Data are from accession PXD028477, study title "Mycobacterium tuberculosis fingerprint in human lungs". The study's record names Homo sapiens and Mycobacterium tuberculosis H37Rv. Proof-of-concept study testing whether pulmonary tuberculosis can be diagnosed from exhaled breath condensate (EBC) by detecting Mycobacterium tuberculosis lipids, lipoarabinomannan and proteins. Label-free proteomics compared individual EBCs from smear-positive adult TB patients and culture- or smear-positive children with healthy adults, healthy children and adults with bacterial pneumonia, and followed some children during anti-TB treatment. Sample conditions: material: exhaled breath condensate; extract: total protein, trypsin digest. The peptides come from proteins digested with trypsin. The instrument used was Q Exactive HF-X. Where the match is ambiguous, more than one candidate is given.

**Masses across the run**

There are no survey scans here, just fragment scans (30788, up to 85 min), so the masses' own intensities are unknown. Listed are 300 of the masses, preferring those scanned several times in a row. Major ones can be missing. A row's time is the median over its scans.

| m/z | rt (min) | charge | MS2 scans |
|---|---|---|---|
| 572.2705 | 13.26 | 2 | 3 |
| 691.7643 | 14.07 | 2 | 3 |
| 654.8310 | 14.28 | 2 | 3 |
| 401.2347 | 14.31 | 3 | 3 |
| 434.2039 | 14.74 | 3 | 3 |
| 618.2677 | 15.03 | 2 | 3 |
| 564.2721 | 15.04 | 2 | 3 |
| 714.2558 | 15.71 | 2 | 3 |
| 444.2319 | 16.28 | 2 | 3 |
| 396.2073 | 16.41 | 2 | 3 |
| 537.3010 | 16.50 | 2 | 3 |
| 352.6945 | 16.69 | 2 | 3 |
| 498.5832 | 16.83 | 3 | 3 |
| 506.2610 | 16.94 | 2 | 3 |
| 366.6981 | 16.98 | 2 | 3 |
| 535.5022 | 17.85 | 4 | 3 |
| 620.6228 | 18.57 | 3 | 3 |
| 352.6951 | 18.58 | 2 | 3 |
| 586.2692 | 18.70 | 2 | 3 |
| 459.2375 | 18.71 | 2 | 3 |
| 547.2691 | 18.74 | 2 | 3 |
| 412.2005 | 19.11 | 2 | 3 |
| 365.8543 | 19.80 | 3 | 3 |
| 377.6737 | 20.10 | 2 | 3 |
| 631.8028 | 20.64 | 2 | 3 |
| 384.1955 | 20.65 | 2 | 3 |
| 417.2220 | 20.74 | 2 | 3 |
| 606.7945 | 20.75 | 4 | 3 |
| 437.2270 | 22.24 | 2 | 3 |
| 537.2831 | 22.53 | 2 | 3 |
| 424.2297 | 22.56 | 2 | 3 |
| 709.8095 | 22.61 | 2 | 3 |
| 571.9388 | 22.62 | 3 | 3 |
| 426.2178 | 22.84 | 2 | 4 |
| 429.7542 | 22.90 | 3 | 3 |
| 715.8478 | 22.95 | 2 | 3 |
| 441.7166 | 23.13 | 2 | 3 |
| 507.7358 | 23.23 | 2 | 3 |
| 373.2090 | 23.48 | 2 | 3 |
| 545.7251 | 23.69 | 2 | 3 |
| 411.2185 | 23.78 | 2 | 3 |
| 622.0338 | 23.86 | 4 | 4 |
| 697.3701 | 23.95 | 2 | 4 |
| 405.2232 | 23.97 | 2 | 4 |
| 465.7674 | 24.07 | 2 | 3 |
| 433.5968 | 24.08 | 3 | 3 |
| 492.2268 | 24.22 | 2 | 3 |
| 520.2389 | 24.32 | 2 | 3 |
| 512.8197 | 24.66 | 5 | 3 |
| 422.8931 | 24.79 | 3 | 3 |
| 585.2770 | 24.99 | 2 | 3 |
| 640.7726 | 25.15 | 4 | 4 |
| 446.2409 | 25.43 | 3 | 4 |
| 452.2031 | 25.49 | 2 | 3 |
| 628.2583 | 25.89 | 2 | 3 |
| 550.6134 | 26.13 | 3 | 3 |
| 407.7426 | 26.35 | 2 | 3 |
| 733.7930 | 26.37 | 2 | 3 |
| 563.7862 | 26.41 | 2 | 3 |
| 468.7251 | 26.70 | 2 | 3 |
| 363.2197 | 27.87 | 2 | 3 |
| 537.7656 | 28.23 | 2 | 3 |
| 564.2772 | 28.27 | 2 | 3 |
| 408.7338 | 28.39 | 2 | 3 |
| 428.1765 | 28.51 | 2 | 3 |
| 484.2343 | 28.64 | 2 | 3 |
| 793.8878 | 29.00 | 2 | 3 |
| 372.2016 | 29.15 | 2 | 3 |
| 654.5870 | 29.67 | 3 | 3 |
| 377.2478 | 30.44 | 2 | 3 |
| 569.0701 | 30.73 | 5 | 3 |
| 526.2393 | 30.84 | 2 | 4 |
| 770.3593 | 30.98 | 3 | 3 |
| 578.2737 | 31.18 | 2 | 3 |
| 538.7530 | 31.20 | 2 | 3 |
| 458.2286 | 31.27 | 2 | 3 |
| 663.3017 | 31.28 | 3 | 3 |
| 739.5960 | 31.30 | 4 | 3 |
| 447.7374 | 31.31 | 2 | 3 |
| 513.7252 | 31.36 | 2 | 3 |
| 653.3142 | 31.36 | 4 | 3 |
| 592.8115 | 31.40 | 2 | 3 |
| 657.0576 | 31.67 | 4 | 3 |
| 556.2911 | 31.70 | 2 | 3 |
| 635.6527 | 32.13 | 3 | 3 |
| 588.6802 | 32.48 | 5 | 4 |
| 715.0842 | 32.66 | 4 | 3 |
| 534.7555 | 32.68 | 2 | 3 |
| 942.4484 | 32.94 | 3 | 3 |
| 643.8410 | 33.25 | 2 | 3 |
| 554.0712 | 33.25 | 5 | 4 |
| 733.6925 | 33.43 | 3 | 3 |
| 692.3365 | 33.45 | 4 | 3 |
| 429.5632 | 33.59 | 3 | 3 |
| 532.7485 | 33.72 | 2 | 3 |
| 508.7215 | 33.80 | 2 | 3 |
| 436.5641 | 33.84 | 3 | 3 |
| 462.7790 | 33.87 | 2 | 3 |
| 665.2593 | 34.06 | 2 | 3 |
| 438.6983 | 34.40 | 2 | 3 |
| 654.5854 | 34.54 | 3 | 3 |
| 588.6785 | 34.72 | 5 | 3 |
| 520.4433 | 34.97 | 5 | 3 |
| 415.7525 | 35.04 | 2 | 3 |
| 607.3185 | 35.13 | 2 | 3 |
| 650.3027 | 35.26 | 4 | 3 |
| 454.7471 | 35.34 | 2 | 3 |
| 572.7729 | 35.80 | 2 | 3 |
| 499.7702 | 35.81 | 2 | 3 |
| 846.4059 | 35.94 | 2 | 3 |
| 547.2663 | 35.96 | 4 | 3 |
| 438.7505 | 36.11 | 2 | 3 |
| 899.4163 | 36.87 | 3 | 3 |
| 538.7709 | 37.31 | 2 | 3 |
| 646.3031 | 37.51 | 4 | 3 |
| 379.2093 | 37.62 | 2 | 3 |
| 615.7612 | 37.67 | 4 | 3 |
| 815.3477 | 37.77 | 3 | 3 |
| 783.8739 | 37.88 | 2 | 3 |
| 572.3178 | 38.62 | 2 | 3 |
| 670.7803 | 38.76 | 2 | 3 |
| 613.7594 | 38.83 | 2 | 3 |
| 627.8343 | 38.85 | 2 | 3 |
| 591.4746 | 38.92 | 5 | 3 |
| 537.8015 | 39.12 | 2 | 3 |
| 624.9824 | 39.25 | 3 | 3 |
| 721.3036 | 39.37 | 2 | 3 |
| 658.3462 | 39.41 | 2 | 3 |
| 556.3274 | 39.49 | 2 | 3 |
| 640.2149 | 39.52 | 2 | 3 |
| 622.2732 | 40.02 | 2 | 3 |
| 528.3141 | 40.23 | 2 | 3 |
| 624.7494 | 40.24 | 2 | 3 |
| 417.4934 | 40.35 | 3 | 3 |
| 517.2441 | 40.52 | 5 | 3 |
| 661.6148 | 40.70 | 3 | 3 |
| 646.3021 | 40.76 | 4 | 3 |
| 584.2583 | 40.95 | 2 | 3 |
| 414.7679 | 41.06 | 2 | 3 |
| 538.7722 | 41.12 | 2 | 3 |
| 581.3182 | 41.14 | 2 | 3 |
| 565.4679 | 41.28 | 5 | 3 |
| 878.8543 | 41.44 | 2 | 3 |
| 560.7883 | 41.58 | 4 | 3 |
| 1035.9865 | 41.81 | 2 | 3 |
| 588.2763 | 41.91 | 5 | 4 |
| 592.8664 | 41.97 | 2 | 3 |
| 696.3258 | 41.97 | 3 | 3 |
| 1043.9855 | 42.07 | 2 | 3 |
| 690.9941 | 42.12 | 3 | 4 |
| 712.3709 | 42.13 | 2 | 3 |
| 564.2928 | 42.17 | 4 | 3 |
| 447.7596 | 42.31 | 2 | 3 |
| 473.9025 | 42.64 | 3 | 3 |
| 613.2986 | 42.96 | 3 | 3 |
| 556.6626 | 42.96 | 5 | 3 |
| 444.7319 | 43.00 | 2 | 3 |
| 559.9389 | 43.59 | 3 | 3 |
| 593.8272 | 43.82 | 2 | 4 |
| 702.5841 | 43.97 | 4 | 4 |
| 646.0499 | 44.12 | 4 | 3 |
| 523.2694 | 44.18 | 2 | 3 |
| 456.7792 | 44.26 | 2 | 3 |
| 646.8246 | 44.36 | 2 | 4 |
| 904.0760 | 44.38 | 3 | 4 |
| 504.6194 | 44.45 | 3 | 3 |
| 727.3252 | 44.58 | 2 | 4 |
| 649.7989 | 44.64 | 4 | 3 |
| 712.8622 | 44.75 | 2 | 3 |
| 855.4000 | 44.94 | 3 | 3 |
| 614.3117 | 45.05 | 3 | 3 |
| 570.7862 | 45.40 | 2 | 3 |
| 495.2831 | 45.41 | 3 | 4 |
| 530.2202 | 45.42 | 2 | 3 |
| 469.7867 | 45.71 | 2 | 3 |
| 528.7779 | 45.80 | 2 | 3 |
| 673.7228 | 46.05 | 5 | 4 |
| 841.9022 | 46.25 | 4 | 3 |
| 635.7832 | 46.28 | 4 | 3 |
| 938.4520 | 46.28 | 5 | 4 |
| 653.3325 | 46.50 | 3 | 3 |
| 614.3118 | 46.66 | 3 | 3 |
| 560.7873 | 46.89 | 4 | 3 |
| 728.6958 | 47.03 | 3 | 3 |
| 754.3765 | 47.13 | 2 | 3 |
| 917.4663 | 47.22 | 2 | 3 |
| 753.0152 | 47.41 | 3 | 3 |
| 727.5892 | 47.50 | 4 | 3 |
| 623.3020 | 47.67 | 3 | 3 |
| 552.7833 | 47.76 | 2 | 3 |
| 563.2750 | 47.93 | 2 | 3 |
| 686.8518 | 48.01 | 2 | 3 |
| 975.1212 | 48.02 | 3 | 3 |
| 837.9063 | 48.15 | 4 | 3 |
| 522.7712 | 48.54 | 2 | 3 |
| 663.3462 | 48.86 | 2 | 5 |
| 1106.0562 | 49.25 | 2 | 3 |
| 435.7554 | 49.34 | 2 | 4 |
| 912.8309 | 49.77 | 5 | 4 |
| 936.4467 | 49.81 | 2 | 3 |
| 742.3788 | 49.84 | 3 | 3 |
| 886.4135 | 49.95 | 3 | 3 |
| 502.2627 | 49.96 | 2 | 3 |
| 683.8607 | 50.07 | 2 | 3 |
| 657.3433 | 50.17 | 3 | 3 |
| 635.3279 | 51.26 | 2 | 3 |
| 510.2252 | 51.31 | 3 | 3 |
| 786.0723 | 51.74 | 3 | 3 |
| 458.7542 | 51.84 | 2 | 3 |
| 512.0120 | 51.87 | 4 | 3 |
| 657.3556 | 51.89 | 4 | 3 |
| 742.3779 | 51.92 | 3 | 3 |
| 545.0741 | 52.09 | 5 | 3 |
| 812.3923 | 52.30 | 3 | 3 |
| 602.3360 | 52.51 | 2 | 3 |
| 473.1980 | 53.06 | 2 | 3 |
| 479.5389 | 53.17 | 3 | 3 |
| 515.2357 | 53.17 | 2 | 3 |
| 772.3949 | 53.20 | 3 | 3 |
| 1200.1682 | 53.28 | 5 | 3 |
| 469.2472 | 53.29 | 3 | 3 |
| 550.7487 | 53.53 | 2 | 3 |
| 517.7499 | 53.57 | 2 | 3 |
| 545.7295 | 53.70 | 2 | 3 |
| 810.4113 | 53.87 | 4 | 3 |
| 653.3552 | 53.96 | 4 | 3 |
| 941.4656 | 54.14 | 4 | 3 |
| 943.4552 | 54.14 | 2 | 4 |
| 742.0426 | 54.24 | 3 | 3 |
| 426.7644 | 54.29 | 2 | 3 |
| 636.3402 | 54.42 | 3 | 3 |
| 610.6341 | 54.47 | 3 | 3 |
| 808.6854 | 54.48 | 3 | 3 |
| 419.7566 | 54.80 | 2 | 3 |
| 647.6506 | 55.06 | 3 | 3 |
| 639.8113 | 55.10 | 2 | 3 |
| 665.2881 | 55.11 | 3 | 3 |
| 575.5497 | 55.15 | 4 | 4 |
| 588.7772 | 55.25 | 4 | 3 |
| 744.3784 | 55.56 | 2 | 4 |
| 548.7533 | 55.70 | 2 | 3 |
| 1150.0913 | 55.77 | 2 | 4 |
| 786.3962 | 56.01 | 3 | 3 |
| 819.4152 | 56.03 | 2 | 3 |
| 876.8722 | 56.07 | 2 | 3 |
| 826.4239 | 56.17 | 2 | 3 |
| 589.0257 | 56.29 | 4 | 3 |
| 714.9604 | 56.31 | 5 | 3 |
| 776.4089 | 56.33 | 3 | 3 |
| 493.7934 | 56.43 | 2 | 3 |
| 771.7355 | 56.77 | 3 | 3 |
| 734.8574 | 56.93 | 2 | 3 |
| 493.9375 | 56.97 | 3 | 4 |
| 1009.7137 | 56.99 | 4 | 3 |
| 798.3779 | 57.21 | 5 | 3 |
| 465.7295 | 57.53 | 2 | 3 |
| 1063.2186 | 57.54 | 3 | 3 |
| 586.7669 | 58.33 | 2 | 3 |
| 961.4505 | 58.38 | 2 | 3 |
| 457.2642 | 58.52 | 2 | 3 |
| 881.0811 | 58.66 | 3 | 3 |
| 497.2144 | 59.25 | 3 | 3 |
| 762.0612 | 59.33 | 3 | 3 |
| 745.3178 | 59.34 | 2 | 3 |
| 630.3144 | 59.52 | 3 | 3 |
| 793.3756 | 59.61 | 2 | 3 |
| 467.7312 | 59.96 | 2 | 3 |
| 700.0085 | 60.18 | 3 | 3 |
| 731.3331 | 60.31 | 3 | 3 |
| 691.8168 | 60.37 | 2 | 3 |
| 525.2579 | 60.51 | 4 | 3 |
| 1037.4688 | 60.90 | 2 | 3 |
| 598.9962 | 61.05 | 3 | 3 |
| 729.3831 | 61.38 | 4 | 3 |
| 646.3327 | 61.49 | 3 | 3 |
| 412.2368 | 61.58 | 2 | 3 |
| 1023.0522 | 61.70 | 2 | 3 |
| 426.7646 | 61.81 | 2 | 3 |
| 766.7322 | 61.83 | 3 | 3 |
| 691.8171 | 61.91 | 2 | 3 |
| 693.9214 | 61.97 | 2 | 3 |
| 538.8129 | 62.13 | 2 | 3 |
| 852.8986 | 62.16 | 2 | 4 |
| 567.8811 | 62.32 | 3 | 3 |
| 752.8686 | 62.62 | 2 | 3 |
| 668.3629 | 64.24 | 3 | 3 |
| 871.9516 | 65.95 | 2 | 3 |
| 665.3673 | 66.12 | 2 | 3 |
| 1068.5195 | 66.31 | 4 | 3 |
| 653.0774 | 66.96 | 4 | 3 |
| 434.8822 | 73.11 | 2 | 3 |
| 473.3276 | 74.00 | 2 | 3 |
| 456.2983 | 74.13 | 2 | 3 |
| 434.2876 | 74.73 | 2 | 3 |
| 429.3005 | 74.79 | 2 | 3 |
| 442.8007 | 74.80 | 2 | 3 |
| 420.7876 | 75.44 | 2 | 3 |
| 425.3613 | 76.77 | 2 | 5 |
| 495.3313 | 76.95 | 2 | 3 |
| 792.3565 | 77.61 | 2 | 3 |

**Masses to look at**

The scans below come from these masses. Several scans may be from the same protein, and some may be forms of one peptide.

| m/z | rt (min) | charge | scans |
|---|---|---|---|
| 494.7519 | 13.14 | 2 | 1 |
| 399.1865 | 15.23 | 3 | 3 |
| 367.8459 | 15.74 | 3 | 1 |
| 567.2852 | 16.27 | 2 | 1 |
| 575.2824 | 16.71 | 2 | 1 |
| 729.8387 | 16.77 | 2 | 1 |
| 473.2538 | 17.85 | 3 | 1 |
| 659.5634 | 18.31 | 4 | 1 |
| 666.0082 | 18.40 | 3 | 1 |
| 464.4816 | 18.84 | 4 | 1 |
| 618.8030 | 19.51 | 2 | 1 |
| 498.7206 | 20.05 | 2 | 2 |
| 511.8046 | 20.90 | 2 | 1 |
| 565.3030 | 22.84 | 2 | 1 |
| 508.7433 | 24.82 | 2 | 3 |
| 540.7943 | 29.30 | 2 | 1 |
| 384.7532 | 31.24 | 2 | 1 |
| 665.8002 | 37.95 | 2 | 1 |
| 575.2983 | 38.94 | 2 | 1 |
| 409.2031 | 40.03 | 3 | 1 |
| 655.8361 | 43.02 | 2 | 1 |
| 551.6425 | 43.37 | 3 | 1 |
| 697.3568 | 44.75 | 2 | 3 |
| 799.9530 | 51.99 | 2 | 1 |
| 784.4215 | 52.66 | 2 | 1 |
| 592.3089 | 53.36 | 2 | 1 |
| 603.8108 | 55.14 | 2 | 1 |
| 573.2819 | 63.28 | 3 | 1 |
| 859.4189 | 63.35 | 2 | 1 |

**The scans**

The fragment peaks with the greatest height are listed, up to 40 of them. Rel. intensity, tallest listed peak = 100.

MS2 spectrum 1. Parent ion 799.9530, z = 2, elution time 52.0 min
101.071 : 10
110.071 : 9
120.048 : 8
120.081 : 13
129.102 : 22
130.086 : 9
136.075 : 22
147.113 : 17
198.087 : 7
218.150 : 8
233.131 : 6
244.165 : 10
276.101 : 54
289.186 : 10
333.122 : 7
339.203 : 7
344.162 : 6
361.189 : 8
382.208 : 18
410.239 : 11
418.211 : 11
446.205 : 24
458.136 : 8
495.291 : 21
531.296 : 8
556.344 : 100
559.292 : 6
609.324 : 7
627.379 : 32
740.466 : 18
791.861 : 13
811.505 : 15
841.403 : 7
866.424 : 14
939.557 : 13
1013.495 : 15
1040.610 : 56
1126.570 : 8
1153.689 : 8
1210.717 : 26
Fragment assignments: {"101.071": "a2", "129.102": "y1-H2O", "130.086": "y1-NH3", "147.113": "y1", "218.150": "y2", "276.101": "b3", "289.186": "y3", "339.203": "int(LAPG)", "382.208": "b5-CH4SO", "410.239": "int(PGLAA)", "418.211": "a5", "446.205": "b5", "495.291": "b6-CH4SO", "531.296": "a6", "556.344": "y6", "559.292": "b6", "627.379": "y7", "740.466": "y8", "811.505": "y9", "939.557": "y10", "1040.610": "y11", "1153.689": "y12", "1210.717": "y13"}
Best match: AGM(+15.99)IGITQALAPGLAAK
Confidence: 99%

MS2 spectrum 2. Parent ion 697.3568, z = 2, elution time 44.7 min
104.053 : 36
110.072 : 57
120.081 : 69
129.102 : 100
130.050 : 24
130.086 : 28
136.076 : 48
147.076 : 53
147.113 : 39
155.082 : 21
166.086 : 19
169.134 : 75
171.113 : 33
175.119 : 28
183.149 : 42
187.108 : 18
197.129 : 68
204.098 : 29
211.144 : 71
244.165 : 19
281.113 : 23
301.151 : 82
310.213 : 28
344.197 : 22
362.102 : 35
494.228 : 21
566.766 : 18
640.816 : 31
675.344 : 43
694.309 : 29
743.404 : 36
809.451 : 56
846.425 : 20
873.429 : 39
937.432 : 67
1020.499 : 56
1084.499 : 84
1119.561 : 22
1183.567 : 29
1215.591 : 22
Fragment assignments: {"104.053": "Imm-M", "120.081": "Imm-F", "129.102": "y1-H2O", "130.086": "y1-NH3", "147.113": "y1", "183.149": "a2", "211.144": "b2", "310.213": "b3", "344.197": "int(PVF)", "494.228": "y4", "640.816": "y12^2", "694.309": "y6", "873.429": "y9-CH4SO", "937.432": "y9", "1020.499": "y10-CH4SO", "1084.499": "y10", "1183.567": "y11"}
Best match: LPVFGSVAEAM(+15.99)EK
Confidence: 99%

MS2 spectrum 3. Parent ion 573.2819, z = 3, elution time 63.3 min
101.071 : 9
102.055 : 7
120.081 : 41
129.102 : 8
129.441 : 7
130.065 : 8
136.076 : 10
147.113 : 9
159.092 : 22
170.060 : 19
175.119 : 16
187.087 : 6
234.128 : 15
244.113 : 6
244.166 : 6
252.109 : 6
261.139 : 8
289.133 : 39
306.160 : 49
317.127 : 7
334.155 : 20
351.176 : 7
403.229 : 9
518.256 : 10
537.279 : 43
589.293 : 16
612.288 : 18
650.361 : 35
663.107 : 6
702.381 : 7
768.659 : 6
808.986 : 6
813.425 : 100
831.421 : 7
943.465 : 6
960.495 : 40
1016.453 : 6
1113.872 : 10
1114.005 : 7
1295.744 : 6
Fragment assignments: {"101.071": "Imm-Q", "102.055": "Imm-E", "120.081": "Imm-F", "175.119": "y1", "252.109": "b2", "351.176": "b3", "403.229": "y3", "518.256": "y4", "589.293": "y5", "612.288": "b5", "702.381": "y6", "831.421": "y7", "1016.453": "b8"}
Best match: NHVNFFQELADLDR
Confidence: 99%

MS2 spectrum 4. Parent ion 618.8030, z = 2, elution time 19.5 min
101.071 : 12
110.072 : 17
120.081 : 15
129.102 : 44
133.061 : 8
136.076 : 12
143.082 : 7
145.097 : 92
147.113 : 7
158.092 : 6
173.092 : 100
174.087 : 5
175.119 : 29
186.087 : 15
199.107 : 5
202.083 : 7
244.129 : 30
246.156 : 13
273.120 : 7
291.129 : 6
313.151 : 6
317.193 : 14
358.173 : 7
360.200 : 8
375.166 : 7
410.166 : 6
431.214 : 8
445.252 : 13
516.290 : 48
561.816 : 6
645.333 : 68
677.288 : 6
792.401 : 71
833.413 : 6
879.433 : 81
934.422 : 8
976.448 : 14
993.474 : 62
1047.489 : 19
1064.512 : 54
Fragment assignments: {"101.071": "Imm-Q", "120.081": "Imm-F", "143.082": "int(AA)", "145.097": "a2", "158.092": "y1-NH3", "173.092": "b2", "174.087": "int(NS-CO)", "175.119": "y1", "186.087": "int(AN)", "202.083": "int(NS)", "244.129": "b3", "246.156": "y2", "273.120": "int(ANS)", "317.193": "y3", "358.173": "b4", "431.214": "y8-H2O^2", "445.252": "y4", "516.290": "y5", "645.333": "y6", "792.401": "y7", "879.433": "y8", "976.448": "y9-NH3", "993.474": "y9", "1047.489": "y10-NH3", "1064.512": "y10"}
Best match: TAANSFEAQAAR
Confidence: 99%

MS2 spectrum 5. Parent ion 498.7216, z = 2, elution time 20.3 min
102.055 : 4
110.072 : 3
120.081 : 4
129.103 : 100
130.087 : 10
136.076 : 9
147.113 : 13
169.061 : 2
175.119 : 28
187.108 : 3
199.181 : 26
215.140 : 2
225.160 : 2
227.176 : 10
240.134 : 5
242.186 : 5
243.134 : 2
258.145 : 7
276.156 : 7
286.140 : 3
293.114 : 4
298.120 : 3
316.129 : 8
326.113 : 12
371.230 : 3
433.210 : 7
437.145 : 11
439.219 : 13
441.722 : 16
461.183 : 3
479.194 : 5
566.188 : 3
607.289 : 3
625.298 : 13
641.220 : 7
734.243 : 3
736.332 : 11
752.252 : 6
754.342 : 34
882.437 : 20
Fragment assignments: {"102.055": "Imm-E", "175.119": "y1", "199.181": "a2", "227.176": "b2", "326.113": "y2", "437.145": "y3-H2O", "566.188": "y4-H2O", "641.220": "y5", "752.252": "y6-H2O"}
Best match: LLEGEEC(+47.98)R
Confidence: 90%

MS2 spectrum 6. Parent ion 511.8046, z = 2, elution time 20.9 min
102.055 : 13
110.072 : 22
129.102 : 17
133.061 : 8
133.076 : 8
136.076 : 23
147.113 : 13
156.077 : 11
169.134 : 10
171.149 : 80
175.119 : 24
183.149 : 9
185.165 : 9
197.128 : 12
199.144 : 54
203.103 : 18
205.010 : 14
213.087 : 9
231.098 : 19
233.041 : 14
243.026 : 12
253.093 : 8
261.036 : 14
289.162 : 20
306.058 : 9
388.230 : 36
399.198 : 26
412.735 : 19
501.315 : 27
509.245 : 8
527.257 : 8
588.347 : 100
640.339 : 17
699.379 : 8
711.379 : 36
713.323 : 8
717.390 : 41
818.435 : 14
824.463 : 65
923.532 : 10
Fragment assignments: {"110.072": "Imm-H", "129.102": "y1-H2O", "147.113": "y1", "171.149": "a2", "199.144": "b2", "253.093": "int(HD)", "399.198": "y3", "412.735": "y7^2", "509.245": "y4-H2O", "527.257": "y4", "640.339": "y5", "711.379": "y6", "824.463": "y7", "923.532": "y8"}
Best match: VVLALQHDK
Confidence: 99%

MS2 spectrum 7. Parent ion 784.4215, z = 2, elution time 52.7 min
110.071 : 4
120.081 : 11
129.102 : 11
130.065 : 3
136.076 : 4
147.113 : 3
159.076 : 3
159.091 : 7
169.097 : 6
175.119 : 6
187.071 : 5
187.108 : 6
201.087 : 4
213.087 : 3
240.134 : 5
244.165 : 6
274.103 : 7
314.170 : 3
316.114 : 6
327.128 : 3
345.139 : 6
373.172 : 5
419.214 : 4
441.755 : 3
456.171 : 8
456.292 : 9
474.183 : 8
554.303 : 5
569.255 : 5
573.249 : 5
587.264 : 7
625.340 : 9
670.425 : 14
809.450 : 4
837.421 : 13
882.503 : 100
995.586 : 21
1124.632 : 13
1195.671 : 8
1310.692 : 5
Fragment assignments: {"159.076": "int(SA)", "169.097": "b2-H2O", "175.119": "y1", "187.071": "int(AD)", "187.108": "b2", "201.087": "int(AE)", "213.087": "int(PD)", "240.134": "b3-H2O", "274.103": "int(SAD)", "314.170": "int(AEL)", "316.114": "int(DAE)", "345.139": "int(SADA)", "373.172": "b4", "441.755": "y8^2", "456.292": "y4", "554.303": "y10-NH3^2", "573.249": "b6", "670.425": "y6", "882.503": "y8", "995.586": "y9", "1124.632": "y10", "1195.671": "y11", "1310.692": "y12"}
Best match: VSADAELPDTLPAIR
Confidence: 99%

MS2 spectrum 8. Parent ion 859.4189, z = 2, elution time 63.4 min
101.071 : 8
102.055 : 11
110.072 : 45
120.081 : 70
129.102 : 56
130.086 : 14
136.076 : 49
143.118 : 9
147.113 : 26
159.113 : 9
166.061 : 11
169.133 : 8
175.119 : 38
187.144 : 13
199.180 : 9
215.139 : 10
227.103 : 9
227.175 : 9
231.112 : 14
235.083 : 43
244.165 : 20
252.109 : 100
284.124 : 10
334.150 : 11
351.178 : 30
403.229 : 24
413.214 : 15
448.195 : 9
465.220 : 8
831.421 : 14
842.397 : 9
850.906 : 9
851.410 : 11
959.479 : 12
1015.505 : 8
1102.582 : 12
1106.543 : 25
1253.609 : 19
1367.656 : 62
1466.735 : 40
The same neutral mass as scan 3, in a different charge state and at about the same time. The peaks in common include scan 3's b2, b3, y1, y3 and y7.
Fragment assignments: {"101.071": "Imm-Q", "102.055": "Imm-E", "110.072": "Imm-H", "120.081": "Imm-F", "175.119": "y1", "235.083": "b2-NH3", "252.109": "b2", "334.150": "b3-NH3", "351.178": "b3", "403.229": "y3", "448.195": "b4-NH3", "465.220": "b4", "831.421": "y7", "850.906": "prec-NH3^2", "851.410": "prec-NH3^2+i", "959.479": "y8", "1106.543": "y9", "1253.609": "y10", "1367.656": "y11", "1466.735": "y12"}
Best match: NHVNFFQELADLDR
Confidence: 99%

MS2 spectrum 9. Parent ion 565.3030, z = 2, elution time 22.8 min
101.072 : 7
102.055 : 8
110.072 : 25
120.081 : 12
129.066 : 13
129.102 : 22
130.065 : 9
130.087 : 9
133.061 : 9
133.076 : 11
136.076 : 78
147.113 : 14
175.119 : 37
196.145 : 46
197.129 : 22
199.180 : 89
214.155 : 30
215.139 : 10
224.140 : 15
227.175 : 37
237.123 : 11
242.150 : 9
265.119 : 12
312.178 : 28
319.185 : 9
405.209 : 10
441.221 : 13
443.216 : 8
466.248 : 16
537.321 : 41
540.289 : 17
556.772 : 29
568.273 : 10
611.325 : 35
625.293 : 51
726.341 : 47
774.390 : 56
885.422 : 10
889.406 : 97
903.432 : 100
Fragment assignments: {"102.055": "Imm-E", "110.072": "Imm-H", "136.076": "Imm-Y", "175.119": "y1", "199.180": "a2", "227.175": "b2", "312.178": "y2", "441.221": "y3", "443.216": "y7-H2O^2", "540.289": "y4", "611.325": "y5", "774.390": "y6", "885.422": "y7-H2O", "903.432": "y7"}
Best match: LIEYAVEHR
Confidence: 99%
Apparently also in the isolation window: QIYTGYTER (2+, m/z 565.78): b2 242.150, y3 405.209, y4 568.273, y5 625.293, b6 726.341, y7 889.406

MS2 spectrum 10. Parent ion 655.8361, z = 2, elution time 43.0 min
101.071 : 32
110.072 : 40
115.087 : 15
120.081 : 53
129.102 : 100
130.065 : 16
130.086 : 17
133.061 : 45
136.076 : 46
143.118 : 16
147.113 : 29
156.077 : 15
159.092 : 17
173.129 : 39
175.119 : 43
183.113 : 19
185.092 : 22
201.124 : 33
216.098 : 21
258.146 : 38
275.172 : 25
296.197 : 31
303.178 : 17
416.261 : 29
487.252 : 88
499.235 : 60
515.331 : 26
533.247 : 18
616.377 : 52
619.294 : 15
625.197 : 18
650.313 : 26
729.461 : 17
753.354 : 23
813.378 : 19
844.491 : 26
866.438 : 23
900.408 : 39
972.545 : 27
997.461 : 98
Fragment assignments: {"101.071": "Imm-Q", "129.102": "y1-H2O", "130.086": "y1-NH3", "136.076": "Imm-Y", "147.113": "y1", "173.129": "a2", "183.113": "b2-H2O", "185.092": "int(PS)", "201.124": "b2", "258.146": "y2-NH3", "275.172": "y2", "296.197": "b3-H2O", "487.252": "y4", "499.235": "y8^2", "650.313": "y5", "813.378": "y6", "900.408": "y7", "997.461": "y8"}
Best match: ISLPSYYPDQK
Confidence: 99%

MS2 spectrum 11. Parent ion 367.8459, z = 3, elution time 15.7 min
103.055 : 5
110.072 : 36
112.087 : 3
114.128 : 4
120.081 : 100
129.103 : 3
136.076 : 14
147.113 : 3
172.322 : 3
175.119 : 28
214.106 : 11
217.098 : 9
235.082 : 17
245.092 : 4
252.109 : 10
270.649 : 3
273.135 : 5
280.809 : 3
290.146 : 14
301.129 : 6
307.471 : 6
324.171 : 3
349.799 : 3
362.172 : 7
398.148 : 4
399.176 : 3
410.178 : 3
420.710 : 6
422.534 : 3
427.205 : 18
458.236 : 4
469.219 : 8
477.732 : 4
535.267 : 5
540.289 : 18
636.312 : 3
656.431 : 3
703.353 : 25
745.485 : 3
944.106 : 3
Fragment assignments: {"110.072": "Imm-H", "112.087": "Imm-R-NH3", "120.081": "Imm-F", "136.076": "Imm-Y", "175.119": "y1", "214.106": "y3^2", "245.092": "b2-NH3", "252.109": "int(NH)", "270.649": "y4^2", "273.135": "int(HY-CO)", "280.809": "y6^3", "290.146": "y2", "301.129": "int(HY)", "362.172": "prec-NH3^3", "399.176": "b3", "410.178": "y3-NH3", "420.710": "y6^2", "427.205": "y3", "469.219": "y7-NH3^2", "477.732": "y7^2", "540.289": "y4", "703.353": "y5"}
Best match: FNHYLHDR
Confidence: 99%

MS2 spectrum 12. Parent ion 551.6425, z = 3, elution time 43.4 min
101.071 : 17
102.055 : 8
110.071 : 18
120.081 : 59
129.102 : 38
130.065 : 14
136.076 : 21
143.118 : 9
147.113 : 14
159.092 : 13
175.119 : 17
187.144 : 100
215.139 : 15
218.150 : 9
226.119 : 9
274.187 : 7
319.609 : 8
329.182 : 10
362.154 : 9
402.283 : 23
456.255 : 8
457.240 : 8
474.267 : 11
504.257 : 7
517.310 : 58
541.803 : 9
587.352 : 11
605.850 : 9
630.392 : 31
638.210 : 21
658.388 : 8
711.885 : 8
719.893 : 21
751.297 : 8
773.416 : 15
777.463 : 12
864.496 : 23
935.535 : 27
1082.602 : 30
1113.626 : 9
Fragment assignments: {"120.081": "Imm-F", "175.119": "y1", "187.144": "a2", "215.139": "b2", "274.187": "y2", "329.182": "b3", "402.283": "y3", "504.257": "int(NNKF)", "517.310": "y4", "541.803": "y9^2", "605.850": "y10^2", "630.392": "y5", "719.893": "y12^2", "777.463": "y6", "864.496": "y7", "935.535": "y8", "1082.602": "y9"}
Best match: TLNNKFASFIDKVR
Confidence: 99%

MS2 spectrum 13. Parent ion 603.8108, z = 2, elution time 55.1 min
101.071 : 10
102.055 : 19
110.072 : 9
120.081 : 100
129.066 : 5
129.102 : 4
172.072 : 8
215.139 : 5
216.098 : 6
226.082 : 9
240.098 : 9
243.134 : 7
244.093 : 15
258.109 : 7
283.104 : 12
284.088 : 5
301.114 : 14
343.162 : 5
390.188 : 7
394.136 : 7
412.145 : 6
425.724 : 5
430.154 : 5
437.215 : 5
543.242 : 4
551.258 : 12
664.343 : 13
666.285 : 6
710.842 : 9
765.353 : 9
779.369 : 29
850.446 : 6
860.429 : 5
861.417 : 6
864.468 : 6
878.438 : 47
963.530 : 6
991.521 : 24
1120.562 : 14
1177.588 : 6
Fragment assignments: {"102.055": "Imm-E", "120.081": "Imm-F", "129.102": "y1-H2O", "216.098": "a2", "226.082": "b2-H2O", "244.093": "b2", "343.162": "b3", "864.468": "y7", "963.530": "y8"}
Best match: NEVFAAWIEK
Confidence: 60%

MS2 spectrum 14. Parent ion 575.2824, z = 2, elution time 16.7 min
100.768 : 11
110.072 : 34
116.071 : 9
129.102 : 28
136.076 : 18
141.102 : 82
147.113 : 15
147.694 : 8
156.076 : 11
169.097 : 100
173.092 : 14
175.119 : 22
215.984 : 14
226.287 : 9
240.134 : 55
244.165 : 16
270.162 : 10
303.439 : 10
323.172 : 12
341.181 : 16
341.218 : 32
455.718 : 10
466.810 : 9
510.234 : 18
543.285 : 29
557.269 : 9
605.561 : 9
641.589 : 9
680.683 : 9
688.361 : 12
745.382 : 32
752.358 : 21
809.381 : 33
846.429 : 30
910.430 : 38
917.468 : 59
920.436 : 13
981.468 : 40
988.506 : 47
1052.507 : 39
Fragment assignments: {"141.102": "a2", "169.097": "b2", "173.092": "int(AT)", "175.119": "y1", "240.134": "b3", "323.172": "b4-H2O", "341.181": "b4", "455.718": "y8^2", "510.234": "y4", "543.285": "prec-CH4SO^2", "688.361": "y6-CH4SO", "745.382": "y7-CH4SO", "752.358": "y6", "809.381": "y7", "846.429": "y8-CH4SO", "910.430": "y8", "917.468": "y9-CH4SO", "981.468": "y9", "988.506": "y10-CH4SO", "1052.507": "y10"}
Best match: PAATGLESTM(+15.99)R
Confidence: 99%

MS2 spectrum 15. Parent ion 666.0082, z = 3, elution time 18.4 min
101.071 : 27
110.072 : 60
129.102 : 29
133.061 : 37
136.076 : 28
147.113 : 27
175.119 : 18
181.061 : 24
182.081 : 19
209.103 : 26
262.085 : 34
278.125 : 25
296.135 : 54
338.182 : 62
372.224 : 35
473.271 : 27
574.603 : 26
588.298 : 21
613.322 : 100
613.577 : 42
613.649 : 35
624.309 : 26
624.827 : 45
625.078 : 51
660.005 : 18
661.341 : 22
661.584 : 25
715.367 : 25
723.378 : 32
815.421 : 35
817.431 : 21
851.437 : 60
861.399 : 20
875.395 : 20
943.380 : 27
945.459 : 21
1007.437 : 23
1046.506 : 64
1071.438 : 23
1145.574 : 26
Fragment assignments: {"101.071": "Imm-Q", "110.072": "Imm-H", "129.102": "y1-H2O", "147.113": "y1", "209.103": "int(HA)", "278.125": "b3-H2O", "296.135": "b3", "372.224": "y4", "473.271": "y5", "588.298": "y6", "613.322": "y18^3", "624.309": "b7", "660.005": "prec-H2O^3", "715.367": "y14^2", "723.378": "b8", "815.421": "y16^2", "851.437": "b9", "945.459": "y9", "1046.506": "y10", "1145.574": "y11"}
Best match: ASHASLGVQVTNDKDTPGAK
Confidence: 99%

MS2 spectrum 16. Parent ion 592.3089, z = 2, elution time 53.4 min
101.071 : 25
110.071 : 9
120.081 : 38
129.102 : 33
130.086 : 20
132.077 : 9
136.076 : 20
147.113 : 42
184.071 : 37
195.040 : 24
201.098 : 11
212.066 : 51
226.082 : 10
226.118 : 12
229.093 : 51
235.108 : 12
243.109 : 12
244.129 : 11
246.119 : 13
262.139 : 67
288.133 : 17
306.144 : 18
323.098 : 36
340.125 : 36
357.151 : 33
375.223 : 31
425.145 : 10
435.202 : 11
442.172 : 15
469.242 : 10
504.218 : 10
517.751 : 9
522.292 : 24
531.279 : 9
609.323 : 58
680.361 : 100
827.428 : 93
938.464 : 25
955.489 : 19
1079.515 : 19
Fragment assignments: {"120.081": "Imm-F", "129.102": "y1-H2O", "130.086": "y1-NH3", "147.113": "y1", "201.098": "a2", "212.066": "b2-NH3", "229.093": "b2", "235.108": "int(SF)", "244.129": "y2-H2O", "262.139": "y2", "288.133": "int(FAS-H2O)", "306.144": "int(FAS)", "375.223": "y3", "522.292": "y4", "609.323": "y5", "680.361": "y6", "827.428": "y7"}
Best match: NNKFASFIDK
Confidence: 99%

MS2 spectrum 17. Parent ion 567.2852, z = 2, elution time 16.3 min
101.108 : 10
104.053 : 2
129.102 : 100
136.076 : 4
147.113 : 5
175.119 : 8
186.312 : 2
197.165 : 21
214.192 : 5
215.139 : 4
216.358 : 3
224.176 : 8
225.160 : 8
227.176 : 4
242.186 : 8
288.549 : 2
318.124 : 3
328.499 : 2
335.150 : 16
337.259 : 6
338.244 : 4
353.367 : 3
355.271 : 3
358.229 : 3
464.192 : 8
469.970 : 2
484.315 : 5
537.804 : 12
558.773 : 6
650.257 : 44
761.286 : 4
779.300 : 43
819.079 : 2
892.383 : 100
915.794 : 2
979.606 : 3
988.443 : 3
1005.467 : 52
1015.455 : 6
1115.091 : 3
Fragment assignments: {"101.108": "a1", "175.119": "y1", "214.192": "a2", "224.176": "b2-H2O", "225.160": "b2-NH3", "227.176": "int(LL)", "242.186": "b2", "318.124": "y2-NH3", "335.150": "y2", "337.259": "b3-H2O", "338.244": "b3-NH3", "355.271": "b3", "464.192": "y3", "484.315": "b4", "558.773": "prec-NH3^2", "650.257": "y5", "761.286": "y6-H2O", "779.300": "y6", "892.383": "y7", "988.443": "y8-NH3", "1005.467": "y8"}
Best match: KLLEGEEC(+57.02)R
Confidence: 99%

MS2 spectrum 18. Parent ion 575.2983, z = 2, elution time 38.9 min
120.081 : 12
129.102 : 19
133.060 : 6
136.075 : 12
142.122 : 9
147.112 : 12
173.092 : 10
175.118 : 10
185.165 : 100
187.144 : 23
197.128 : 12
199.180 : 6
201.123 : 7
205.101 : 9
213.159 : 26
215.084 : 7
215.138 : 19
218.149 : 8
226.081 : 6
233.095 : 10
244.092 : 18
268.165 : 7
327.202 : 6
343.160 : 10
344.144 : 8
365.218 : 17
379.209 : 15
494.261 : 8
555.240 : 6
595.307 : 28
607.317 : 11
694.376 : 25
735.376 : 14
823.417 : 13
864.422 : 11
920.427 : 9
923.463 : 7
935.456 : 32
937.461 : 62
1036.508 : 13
Fragment assignments: {"120.081": "Imm-F", "175.118": "y1", "187.144": "a2", "197.128": "b2-H2O", "215.138": "b2", "268.165": "b3-H2O", "379.209": "y3", "607.317": "y5", "735.376": "y6", "864.422": "y7", "935.456": "y8", "1036.508": "y9"}
Best match: LTAEQLDGFR
Confidence: 99%

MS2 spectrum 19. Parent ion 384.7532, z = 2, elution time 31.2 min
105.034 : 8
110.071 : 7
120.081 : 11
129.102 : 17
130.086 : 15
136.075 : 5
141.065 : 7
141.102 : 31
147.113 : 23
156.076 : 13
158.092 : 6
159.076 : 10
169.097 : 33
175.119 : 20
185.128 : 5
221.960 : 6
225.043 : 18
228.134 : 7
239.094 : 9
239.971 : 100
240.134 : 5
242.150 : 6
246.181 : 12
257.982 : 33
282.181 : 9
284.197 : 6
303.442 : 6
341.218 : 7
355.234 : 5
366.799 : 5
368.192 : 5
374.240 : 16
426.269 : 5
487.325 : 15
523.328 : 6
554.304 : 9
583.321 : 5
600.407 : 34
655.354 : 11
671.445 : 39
Fragment assignments: {"129.102": "y1-H2O", "130.086": "y1-NH3", "141.102": "a2", "147.113": "y1", "169.097": "b2", "228.134": "int(GAV)", "242.150": "int(LGA)", "246.181": "y2", "282.181": "b3", "284.197": "int(LLG)", "341.218": "int(LGAV)", "355.234": "int(ALLG)", "374.240": "y4", "487.325": "y5", "523.328": "b6", "600.407": "y6", "671.445": "y7"}
Best match: PALLGAVK
Confidence: 99%

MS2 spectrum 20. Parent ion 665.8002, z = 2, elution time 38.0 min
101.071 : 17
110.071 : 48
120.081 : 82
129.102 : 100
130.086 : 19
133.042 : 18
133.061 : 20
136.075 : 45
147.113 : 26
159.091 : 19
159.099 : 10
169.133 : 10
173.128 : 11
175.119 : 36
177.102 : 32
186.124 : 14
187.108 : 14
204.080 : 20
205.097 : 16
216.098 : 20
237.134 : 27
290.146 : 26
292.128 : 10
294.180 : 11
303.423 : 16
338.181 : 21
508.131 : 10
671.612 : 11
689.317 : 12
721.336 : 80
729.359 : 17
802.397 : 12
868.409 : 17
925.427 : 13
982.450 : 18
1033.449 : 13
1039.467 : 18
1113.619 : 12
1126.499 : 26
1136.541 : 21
Fragment assignments: {"120.081": "Imm-F", "175.119": "y1", "177.102": "a2", "205.097": "b2", "292.128": "b3", "721.336": "y9", "868.409": "y10", "925.427": "y11", "982.450": "y12", "1039.467": "y13", "1126.499": "y14"}
Best match: GFSGGGFGGGGFGGGR
Confidence: 90%

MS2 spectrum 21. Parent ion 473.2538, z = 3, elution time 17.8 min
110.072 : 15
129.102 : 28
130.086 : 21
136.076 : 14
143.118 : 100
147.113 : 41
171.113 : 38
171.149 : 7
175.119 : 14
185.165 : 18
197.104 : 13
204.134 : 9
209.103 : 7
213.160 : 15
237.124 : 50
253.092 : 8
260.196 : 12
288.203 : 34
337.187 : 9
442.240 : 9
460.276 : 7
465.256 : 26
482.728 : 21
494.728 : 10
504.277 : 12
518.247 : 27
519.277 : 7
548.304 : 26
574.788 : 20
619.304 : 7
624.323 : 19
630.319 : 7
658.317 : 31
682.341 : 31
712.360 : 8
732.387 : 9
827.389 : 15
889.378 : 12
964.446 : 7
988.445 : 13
Fragment assignments: {"110.072": "Imm-H", "129.102": "y1-H2O", "130.086": "y1-NH3", "143.118": "a2", "147.113": "y1", "171.113": "b2", "185.165": "int(VL-CO)", "209.103": "int(AH)", "213.160": "int(VL)", "253.092": "int(HD)", "260.196": "y2", "460.276": "y4", "482.728": "y8^2", "518.247": "y9^2", "574.788": "y10^2", "624.323": "y11^2", "712.360": "y6", "827.389": "y7", "964.446": "y8"}
Best match: AVVLAHDHDEAIK
Confidence: 99%
Apparently also in the isolation window: GRLDSELR (2+, m/z 473.26): y1 175.119, y2 288.203, b4 442.240, y4 504.277, y5 619.304, b6 658.317, y6 732.387

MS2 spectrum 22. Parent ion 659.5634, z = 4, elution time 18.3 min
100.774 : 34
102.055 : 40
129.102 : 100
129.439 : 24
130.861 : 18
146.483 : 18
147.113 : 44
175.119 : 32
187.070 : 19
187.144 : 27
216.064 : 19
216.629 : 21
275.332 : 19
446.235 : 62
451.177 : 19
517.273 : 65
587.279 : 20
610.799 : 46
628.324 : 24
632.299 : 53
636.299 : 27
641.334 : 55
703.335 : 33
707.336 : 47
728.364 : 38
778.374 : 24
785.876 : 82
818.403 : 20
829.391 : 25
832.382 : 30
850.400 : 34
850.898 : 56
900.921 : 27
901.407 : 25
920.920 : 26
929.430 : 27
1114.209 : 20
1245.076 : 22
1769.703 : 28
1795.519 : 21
Fragment assignments: {"102.055": "Imm-E", "129.102": "y1-H2O", "147.113": "y1", "187.070": "int(EG)", "446.235": "y5", "517.273": "y6", "628.324": "y13^2", "632.299": "y7", "636.299": "b6", "703.335": "y8", "707.336": "b7", "728.364": "y15^2", "778.374": "b8", "785.876": "y16^2", "832.382": "y9", "850.400": "y17^2", "850.898": "y17^2+i", "900.921": "y18^2", "920.920": "y19-NH3^2", "929.430": "y19^2"}
Best match: KYSEGAAAGTEDAERAPVEADAGGGQK
Confidence: 99%

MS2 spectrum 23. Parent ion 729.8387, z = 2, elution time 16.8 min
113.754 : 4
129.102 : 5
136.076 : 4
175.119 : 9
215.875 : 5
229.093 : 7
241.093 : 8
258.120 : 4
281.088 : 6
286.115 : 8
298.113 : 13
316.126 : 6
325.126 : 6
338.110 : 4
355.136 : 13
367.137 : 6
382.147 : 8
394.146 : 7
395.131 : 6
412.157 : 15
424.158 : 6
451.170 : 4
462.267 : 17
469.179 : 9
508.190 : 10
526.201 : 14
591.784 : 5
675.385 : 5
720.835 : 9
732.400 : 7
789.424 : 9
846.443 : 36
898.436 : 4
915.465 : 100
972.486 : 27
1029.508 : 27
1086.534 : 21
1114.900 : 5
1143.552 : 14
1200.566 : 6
Fragment assignments: {"175.119": "y1", "229.093": "int(GGGG)", "720.835": "prec-H2O^2", "898.436": "y8-NH3", "915.465": "y8", "972.486": "y9", "1029.508": "y10", "1086.534": "y11", "1143.552": "y12"}
Best match: EGEGGGGAGQREAQR
Confidence: 90%

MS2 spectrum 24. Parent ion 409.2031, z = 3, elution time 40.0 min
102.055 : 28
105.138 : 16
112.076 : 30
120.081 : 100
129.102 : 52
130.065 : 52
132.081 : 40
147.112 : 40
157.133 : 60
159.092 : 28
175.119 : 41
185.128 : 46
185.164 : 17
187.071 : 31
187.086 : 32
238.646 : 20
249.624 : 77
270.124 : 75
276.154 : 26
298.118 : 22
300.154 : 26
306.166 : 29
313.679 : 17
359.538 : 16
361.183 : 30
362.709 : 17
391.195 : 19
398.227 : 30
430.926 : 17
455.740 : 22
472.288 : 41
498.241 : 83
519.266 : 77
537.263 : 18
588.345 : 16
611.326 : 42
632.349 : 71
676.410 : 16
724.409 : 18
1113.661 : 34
Fragment assignments: {"102.055": "a1", "159.092": "Imm-W", "175.119": "y1", "249.624": "y4^2", "298.118": "b2-H2O", "300.154": "int(DAL)", "306.166": "y5^2", "361.183": "y3", "362.709": "y6^2", "398.227": "y7^2", "455.740": "y8^2", "498.241": "y4", "611.326": "y5", "724.409": "y6"}
Best match: EWDALLHADR
Confidence: 99%

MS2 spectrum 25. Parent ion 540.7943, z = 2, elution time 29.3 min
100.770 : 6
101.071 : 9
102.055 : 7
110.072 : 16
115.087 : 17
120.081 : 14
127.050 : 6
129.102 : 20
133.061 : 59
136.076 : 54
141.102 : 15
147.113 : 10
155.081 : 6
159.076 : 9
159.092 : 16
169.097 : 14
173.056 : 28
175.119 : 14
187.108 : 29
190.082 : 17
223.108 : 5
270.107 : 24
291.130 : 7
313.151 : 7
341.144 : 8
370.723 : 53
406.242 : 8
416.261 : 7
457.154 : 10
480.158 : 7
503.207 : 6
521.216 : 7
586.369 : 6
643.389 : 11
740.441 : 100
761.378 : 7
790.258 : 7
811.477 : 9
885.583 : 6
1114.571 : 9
Fragment assignments: {"173.056": "b2", "175.119": "y1", "270.107": "b3", "313.151": "a4", "341.144": "b4", "370.723": "y8^2", "406.242": "y9^2", "416.261": "y4", "586.369": "y6", "643.389": "y7", "740.441": "y8", "811.477": "y9"}
Best match: GDPAPGGIGAIR
Confidence: 99%

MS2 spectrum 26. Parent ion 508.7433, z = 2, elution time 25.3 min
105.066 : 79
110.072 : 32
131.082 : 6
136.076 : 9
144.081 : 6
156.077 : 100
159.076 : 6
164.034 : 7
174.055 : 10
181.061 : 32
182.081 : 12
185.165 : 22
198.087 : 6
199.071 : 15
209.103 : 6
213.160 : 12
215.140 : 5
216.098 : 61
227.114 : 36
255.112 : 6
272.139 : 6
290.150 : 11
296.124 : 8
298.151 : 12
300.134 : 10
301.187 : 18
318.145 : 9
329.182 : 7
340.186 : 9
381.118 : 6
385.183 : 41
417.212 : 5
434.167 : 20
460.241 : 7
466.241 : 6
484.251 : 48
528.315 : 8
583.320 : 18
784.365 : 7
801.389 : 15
Fragment assignments: nothing assigned
Best match: unassigned

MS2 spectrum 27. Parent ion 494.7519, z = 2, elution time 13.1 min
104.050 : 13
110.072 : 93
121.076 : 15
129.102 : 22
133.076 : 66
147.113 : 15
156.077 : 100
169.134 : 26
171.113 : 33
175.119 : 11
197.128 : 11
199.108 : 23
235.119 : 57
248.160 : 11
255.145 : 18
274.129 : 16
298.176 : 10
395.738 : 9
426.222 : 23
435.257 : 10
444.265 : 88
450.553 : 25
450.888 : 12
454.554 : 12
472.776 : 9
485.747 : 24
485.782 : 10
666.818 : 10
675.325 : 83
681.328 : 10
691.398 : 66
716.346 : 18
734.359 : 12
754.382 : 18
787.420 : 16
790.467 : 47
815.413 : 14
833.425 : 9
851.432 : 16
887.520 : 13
Fragment assignments: {"110.072": "Imm-H", "156.077": "y1", "235.119": "b2", "255.145": "y2", "274.129": "b3-H2O", "426.222": "y9^2", "485.747": "prec-H2O^2", "716.346": "b8-H2O", "734.359": "b8", "754.382": "y8", "815.413": "b9-H2O", "833.425": "b9", "851.432": "y9"}
Best match: HPGGASVQVH
Confidence: 70%

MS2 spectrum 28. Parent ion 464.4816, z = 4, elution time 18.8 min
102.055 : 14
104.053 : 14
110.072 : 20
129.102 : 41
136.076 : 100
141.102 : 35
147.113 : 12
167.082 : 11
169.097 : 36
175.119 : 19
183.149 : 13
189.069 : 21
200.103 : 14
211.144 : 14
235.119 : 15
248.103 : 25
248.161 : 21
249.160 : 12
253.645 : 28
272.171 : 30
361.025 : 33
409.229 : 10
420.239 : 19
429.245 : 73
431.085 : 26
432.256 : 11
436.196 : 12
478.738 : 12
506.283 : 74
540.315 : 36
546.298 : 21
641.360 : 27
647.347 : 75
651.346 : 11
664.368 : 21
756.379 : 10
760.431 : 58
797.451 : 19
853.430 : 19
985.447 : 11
Fragment assignments: {"102.055": "Imm-E", "110.072": "Imm-H", "136.076": "Imm-Y", "175.119": "y1", "253.645": "y4^2", "272.171": "y2", "409.229": "y3", "436.196": "b9-H2O^2", "506.283": "y4", "756.379": "y6", "853.430": "y7", "985.447": "b10-NH3"}
Best match: QEHSHVGGGLPSYPHPR
Confidence: 90%
Apparently also in the isolation window: APLTNAVSR (2+, m/z 464.76): b2 169.097, y4 432.256, y5 546.298, y6 647.347, y7 760.431

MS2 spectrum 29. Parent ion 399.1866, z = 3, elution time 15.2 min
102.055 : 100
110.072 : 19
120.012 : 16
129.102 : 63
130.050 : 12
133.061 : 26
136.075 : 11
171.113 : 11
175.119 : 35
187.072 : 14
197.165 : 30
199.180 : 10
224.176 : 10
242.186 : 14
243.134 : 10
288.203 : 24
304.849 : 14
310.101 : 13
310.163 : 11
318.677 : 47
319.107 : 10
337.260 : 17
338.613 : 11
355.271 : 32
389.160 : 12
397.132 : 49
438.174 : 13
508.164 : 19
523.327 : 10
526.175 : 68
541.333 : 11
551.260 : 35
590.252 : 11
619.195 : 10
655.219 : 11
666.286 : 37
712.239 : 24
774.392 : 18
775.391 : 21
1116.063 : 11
Relative to scan 17, the neutral mass is about 61.98 Da heavier. Shared peaks include that scan's b2, b3 and y1. Shifted by that mass: that scan's y2 to 397.132, y3 to 526.175, y5 to 712.239.
Fragment assignments: {"102.055": "Imm-E", "175.119": "y1", "224.176": "b2-H2O", "242.186": "b2", "319.107": "y4-H2O^2", "337.260": "b3-H2O", "355.271": "b3", "397.132": "y2", "508.164": "y3-H2O", "523.327": "b5-H2O", "526.175": "y3", "541.333": "b5", "655.219": "y4", "712.239": "y5"}
Best match: KLLEGEEC(+119.00)R
Confidence: 90%

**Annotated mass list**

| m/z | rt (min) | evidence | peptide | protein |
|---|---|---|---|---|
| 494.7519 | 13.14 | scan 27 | HPGGASVQVH (uncertain) | pks13, if the peptide is right |
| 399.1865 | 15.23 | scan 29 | KLLEGEEC(+119.00)R | KRT2 (or a close relative) |
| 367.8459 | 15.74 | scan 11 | FNHYLHDR | aceE |
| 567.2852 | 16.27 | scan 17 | KLLEGEEC(+57.02)R | KRT2 (or a close relative) |
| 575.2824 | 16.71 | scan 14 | PAATGLESTM(+15.99)R | fabG4 |
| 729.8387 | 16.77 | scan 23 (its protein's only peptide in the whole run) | EGEGGGGAGQREAQR | Methyltransferase (A0A0U0TCK1) (rests on one peptide) |
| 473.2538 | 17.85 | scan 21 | AVVLAHDHDEAIK | pks13 |
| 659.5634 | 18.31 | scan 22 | KYSEGAAAGTEDAERAPVEADAGGGQK | espA |
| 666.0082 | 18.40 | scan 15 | ASHASLGVQVTNDKDTPGAK | pepD |
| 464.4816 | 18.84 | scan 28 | QEHSHVGGGLPSYPHPR | aceE |
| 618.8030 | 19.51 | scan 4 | TAANSFEAQAAR | fumC |
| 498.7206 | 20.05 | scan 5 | LLEGEEC(+47.98)R | KRT2 (or a close relative) |
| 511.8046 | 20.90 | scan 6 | VVLALQHDK | pks13 |
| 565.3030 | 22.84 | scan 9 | LIEYAVEHR | pks13 |
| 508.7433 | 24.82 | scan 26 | unknown | - |
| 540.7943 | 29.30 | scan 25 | GDPAPGGIGAIR | Conserved protein (O53961) |
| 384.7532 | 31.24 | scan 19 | PALLGAVK | pks13 |
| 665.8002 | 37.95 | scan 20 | GFSGGGFGGGGFGGGR | KRT2 (or a close relative) |
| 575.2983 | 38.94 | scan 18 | LTAEQLDGFR | aceE |
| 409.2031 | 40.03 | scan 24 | EWDALLHADR | aceE |
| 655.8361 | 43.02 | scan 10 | ISLPSYYPDQK | mpt64 |
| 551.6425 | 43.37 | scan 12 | TLNNKFASFIDKVR | KRT2 (or a close relative) |
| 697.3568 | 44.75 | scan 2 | LPVFGSVAEAM(+15.99)EK | sucD |
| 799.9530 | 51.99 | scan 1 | AGM(+15.99)IGITQALAPGLAAK | fabG4 |
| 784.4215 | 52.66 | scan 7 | VSADAELPDTLPAIR | eccE3 |
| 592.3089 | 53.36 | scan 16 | NNKFASFIDK | KRT2 (or a close relative) |
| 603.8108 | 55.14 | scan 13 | NEVFAAWIEK (uncertain) | pks13, if the peptide is right |
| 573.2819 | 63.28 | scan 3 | NHVNFFQELADLDR | espA |
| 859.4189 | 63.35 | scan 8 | NHVNFFQELADLDR | espA |

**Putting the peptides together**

- Scans 1 and 14: 2 peptides of 3-oxoacyl-[acyl-carrier-protein] reductase [NADH] (fabG4, I6Y778, Mycobacterium tuberculosis). These scans cover residues 169-179 and 365-381 of its 454 residues.
- Scans 3, 8 and 22: 2 peptides of ESX-1 secretion-associated protein EspA (espA, P9WJE1, Mycobacterium tuberculosis). These scans cover residues 69-82 and 359-385 of its 392 residues.
- Scans 5, 12, 16, 17, 20 and 29: 5 peptides of Keratin, type II cytoskeletal 2 epidermal (KRT2, P35908, Homo sapiens). These scans cover residues 107-122, 184-197 and 482-490 of its 639 residues. 4 of the peptides could also come from a close relative.
- Scans 6, 9, 19 and 21: 4 peptides of Polyketide synthase Pks13 (pks13, I6X8D2, Mycobacterium tuberculosis). These scans cover residues 451-458, 476-484, 675-687 and 1301-1309 of its 1733 residues. Scans 13 and 27 may belong here too.
- Scans 11, 18, 24 and 28: 4 peptides of Pyruvate dehydrogenase E1 component (aceE, P9WIS9, Mycobacterium tuberculosis). These scans cover residues 185-211, 237-244 and 327-336 of its 930 residues.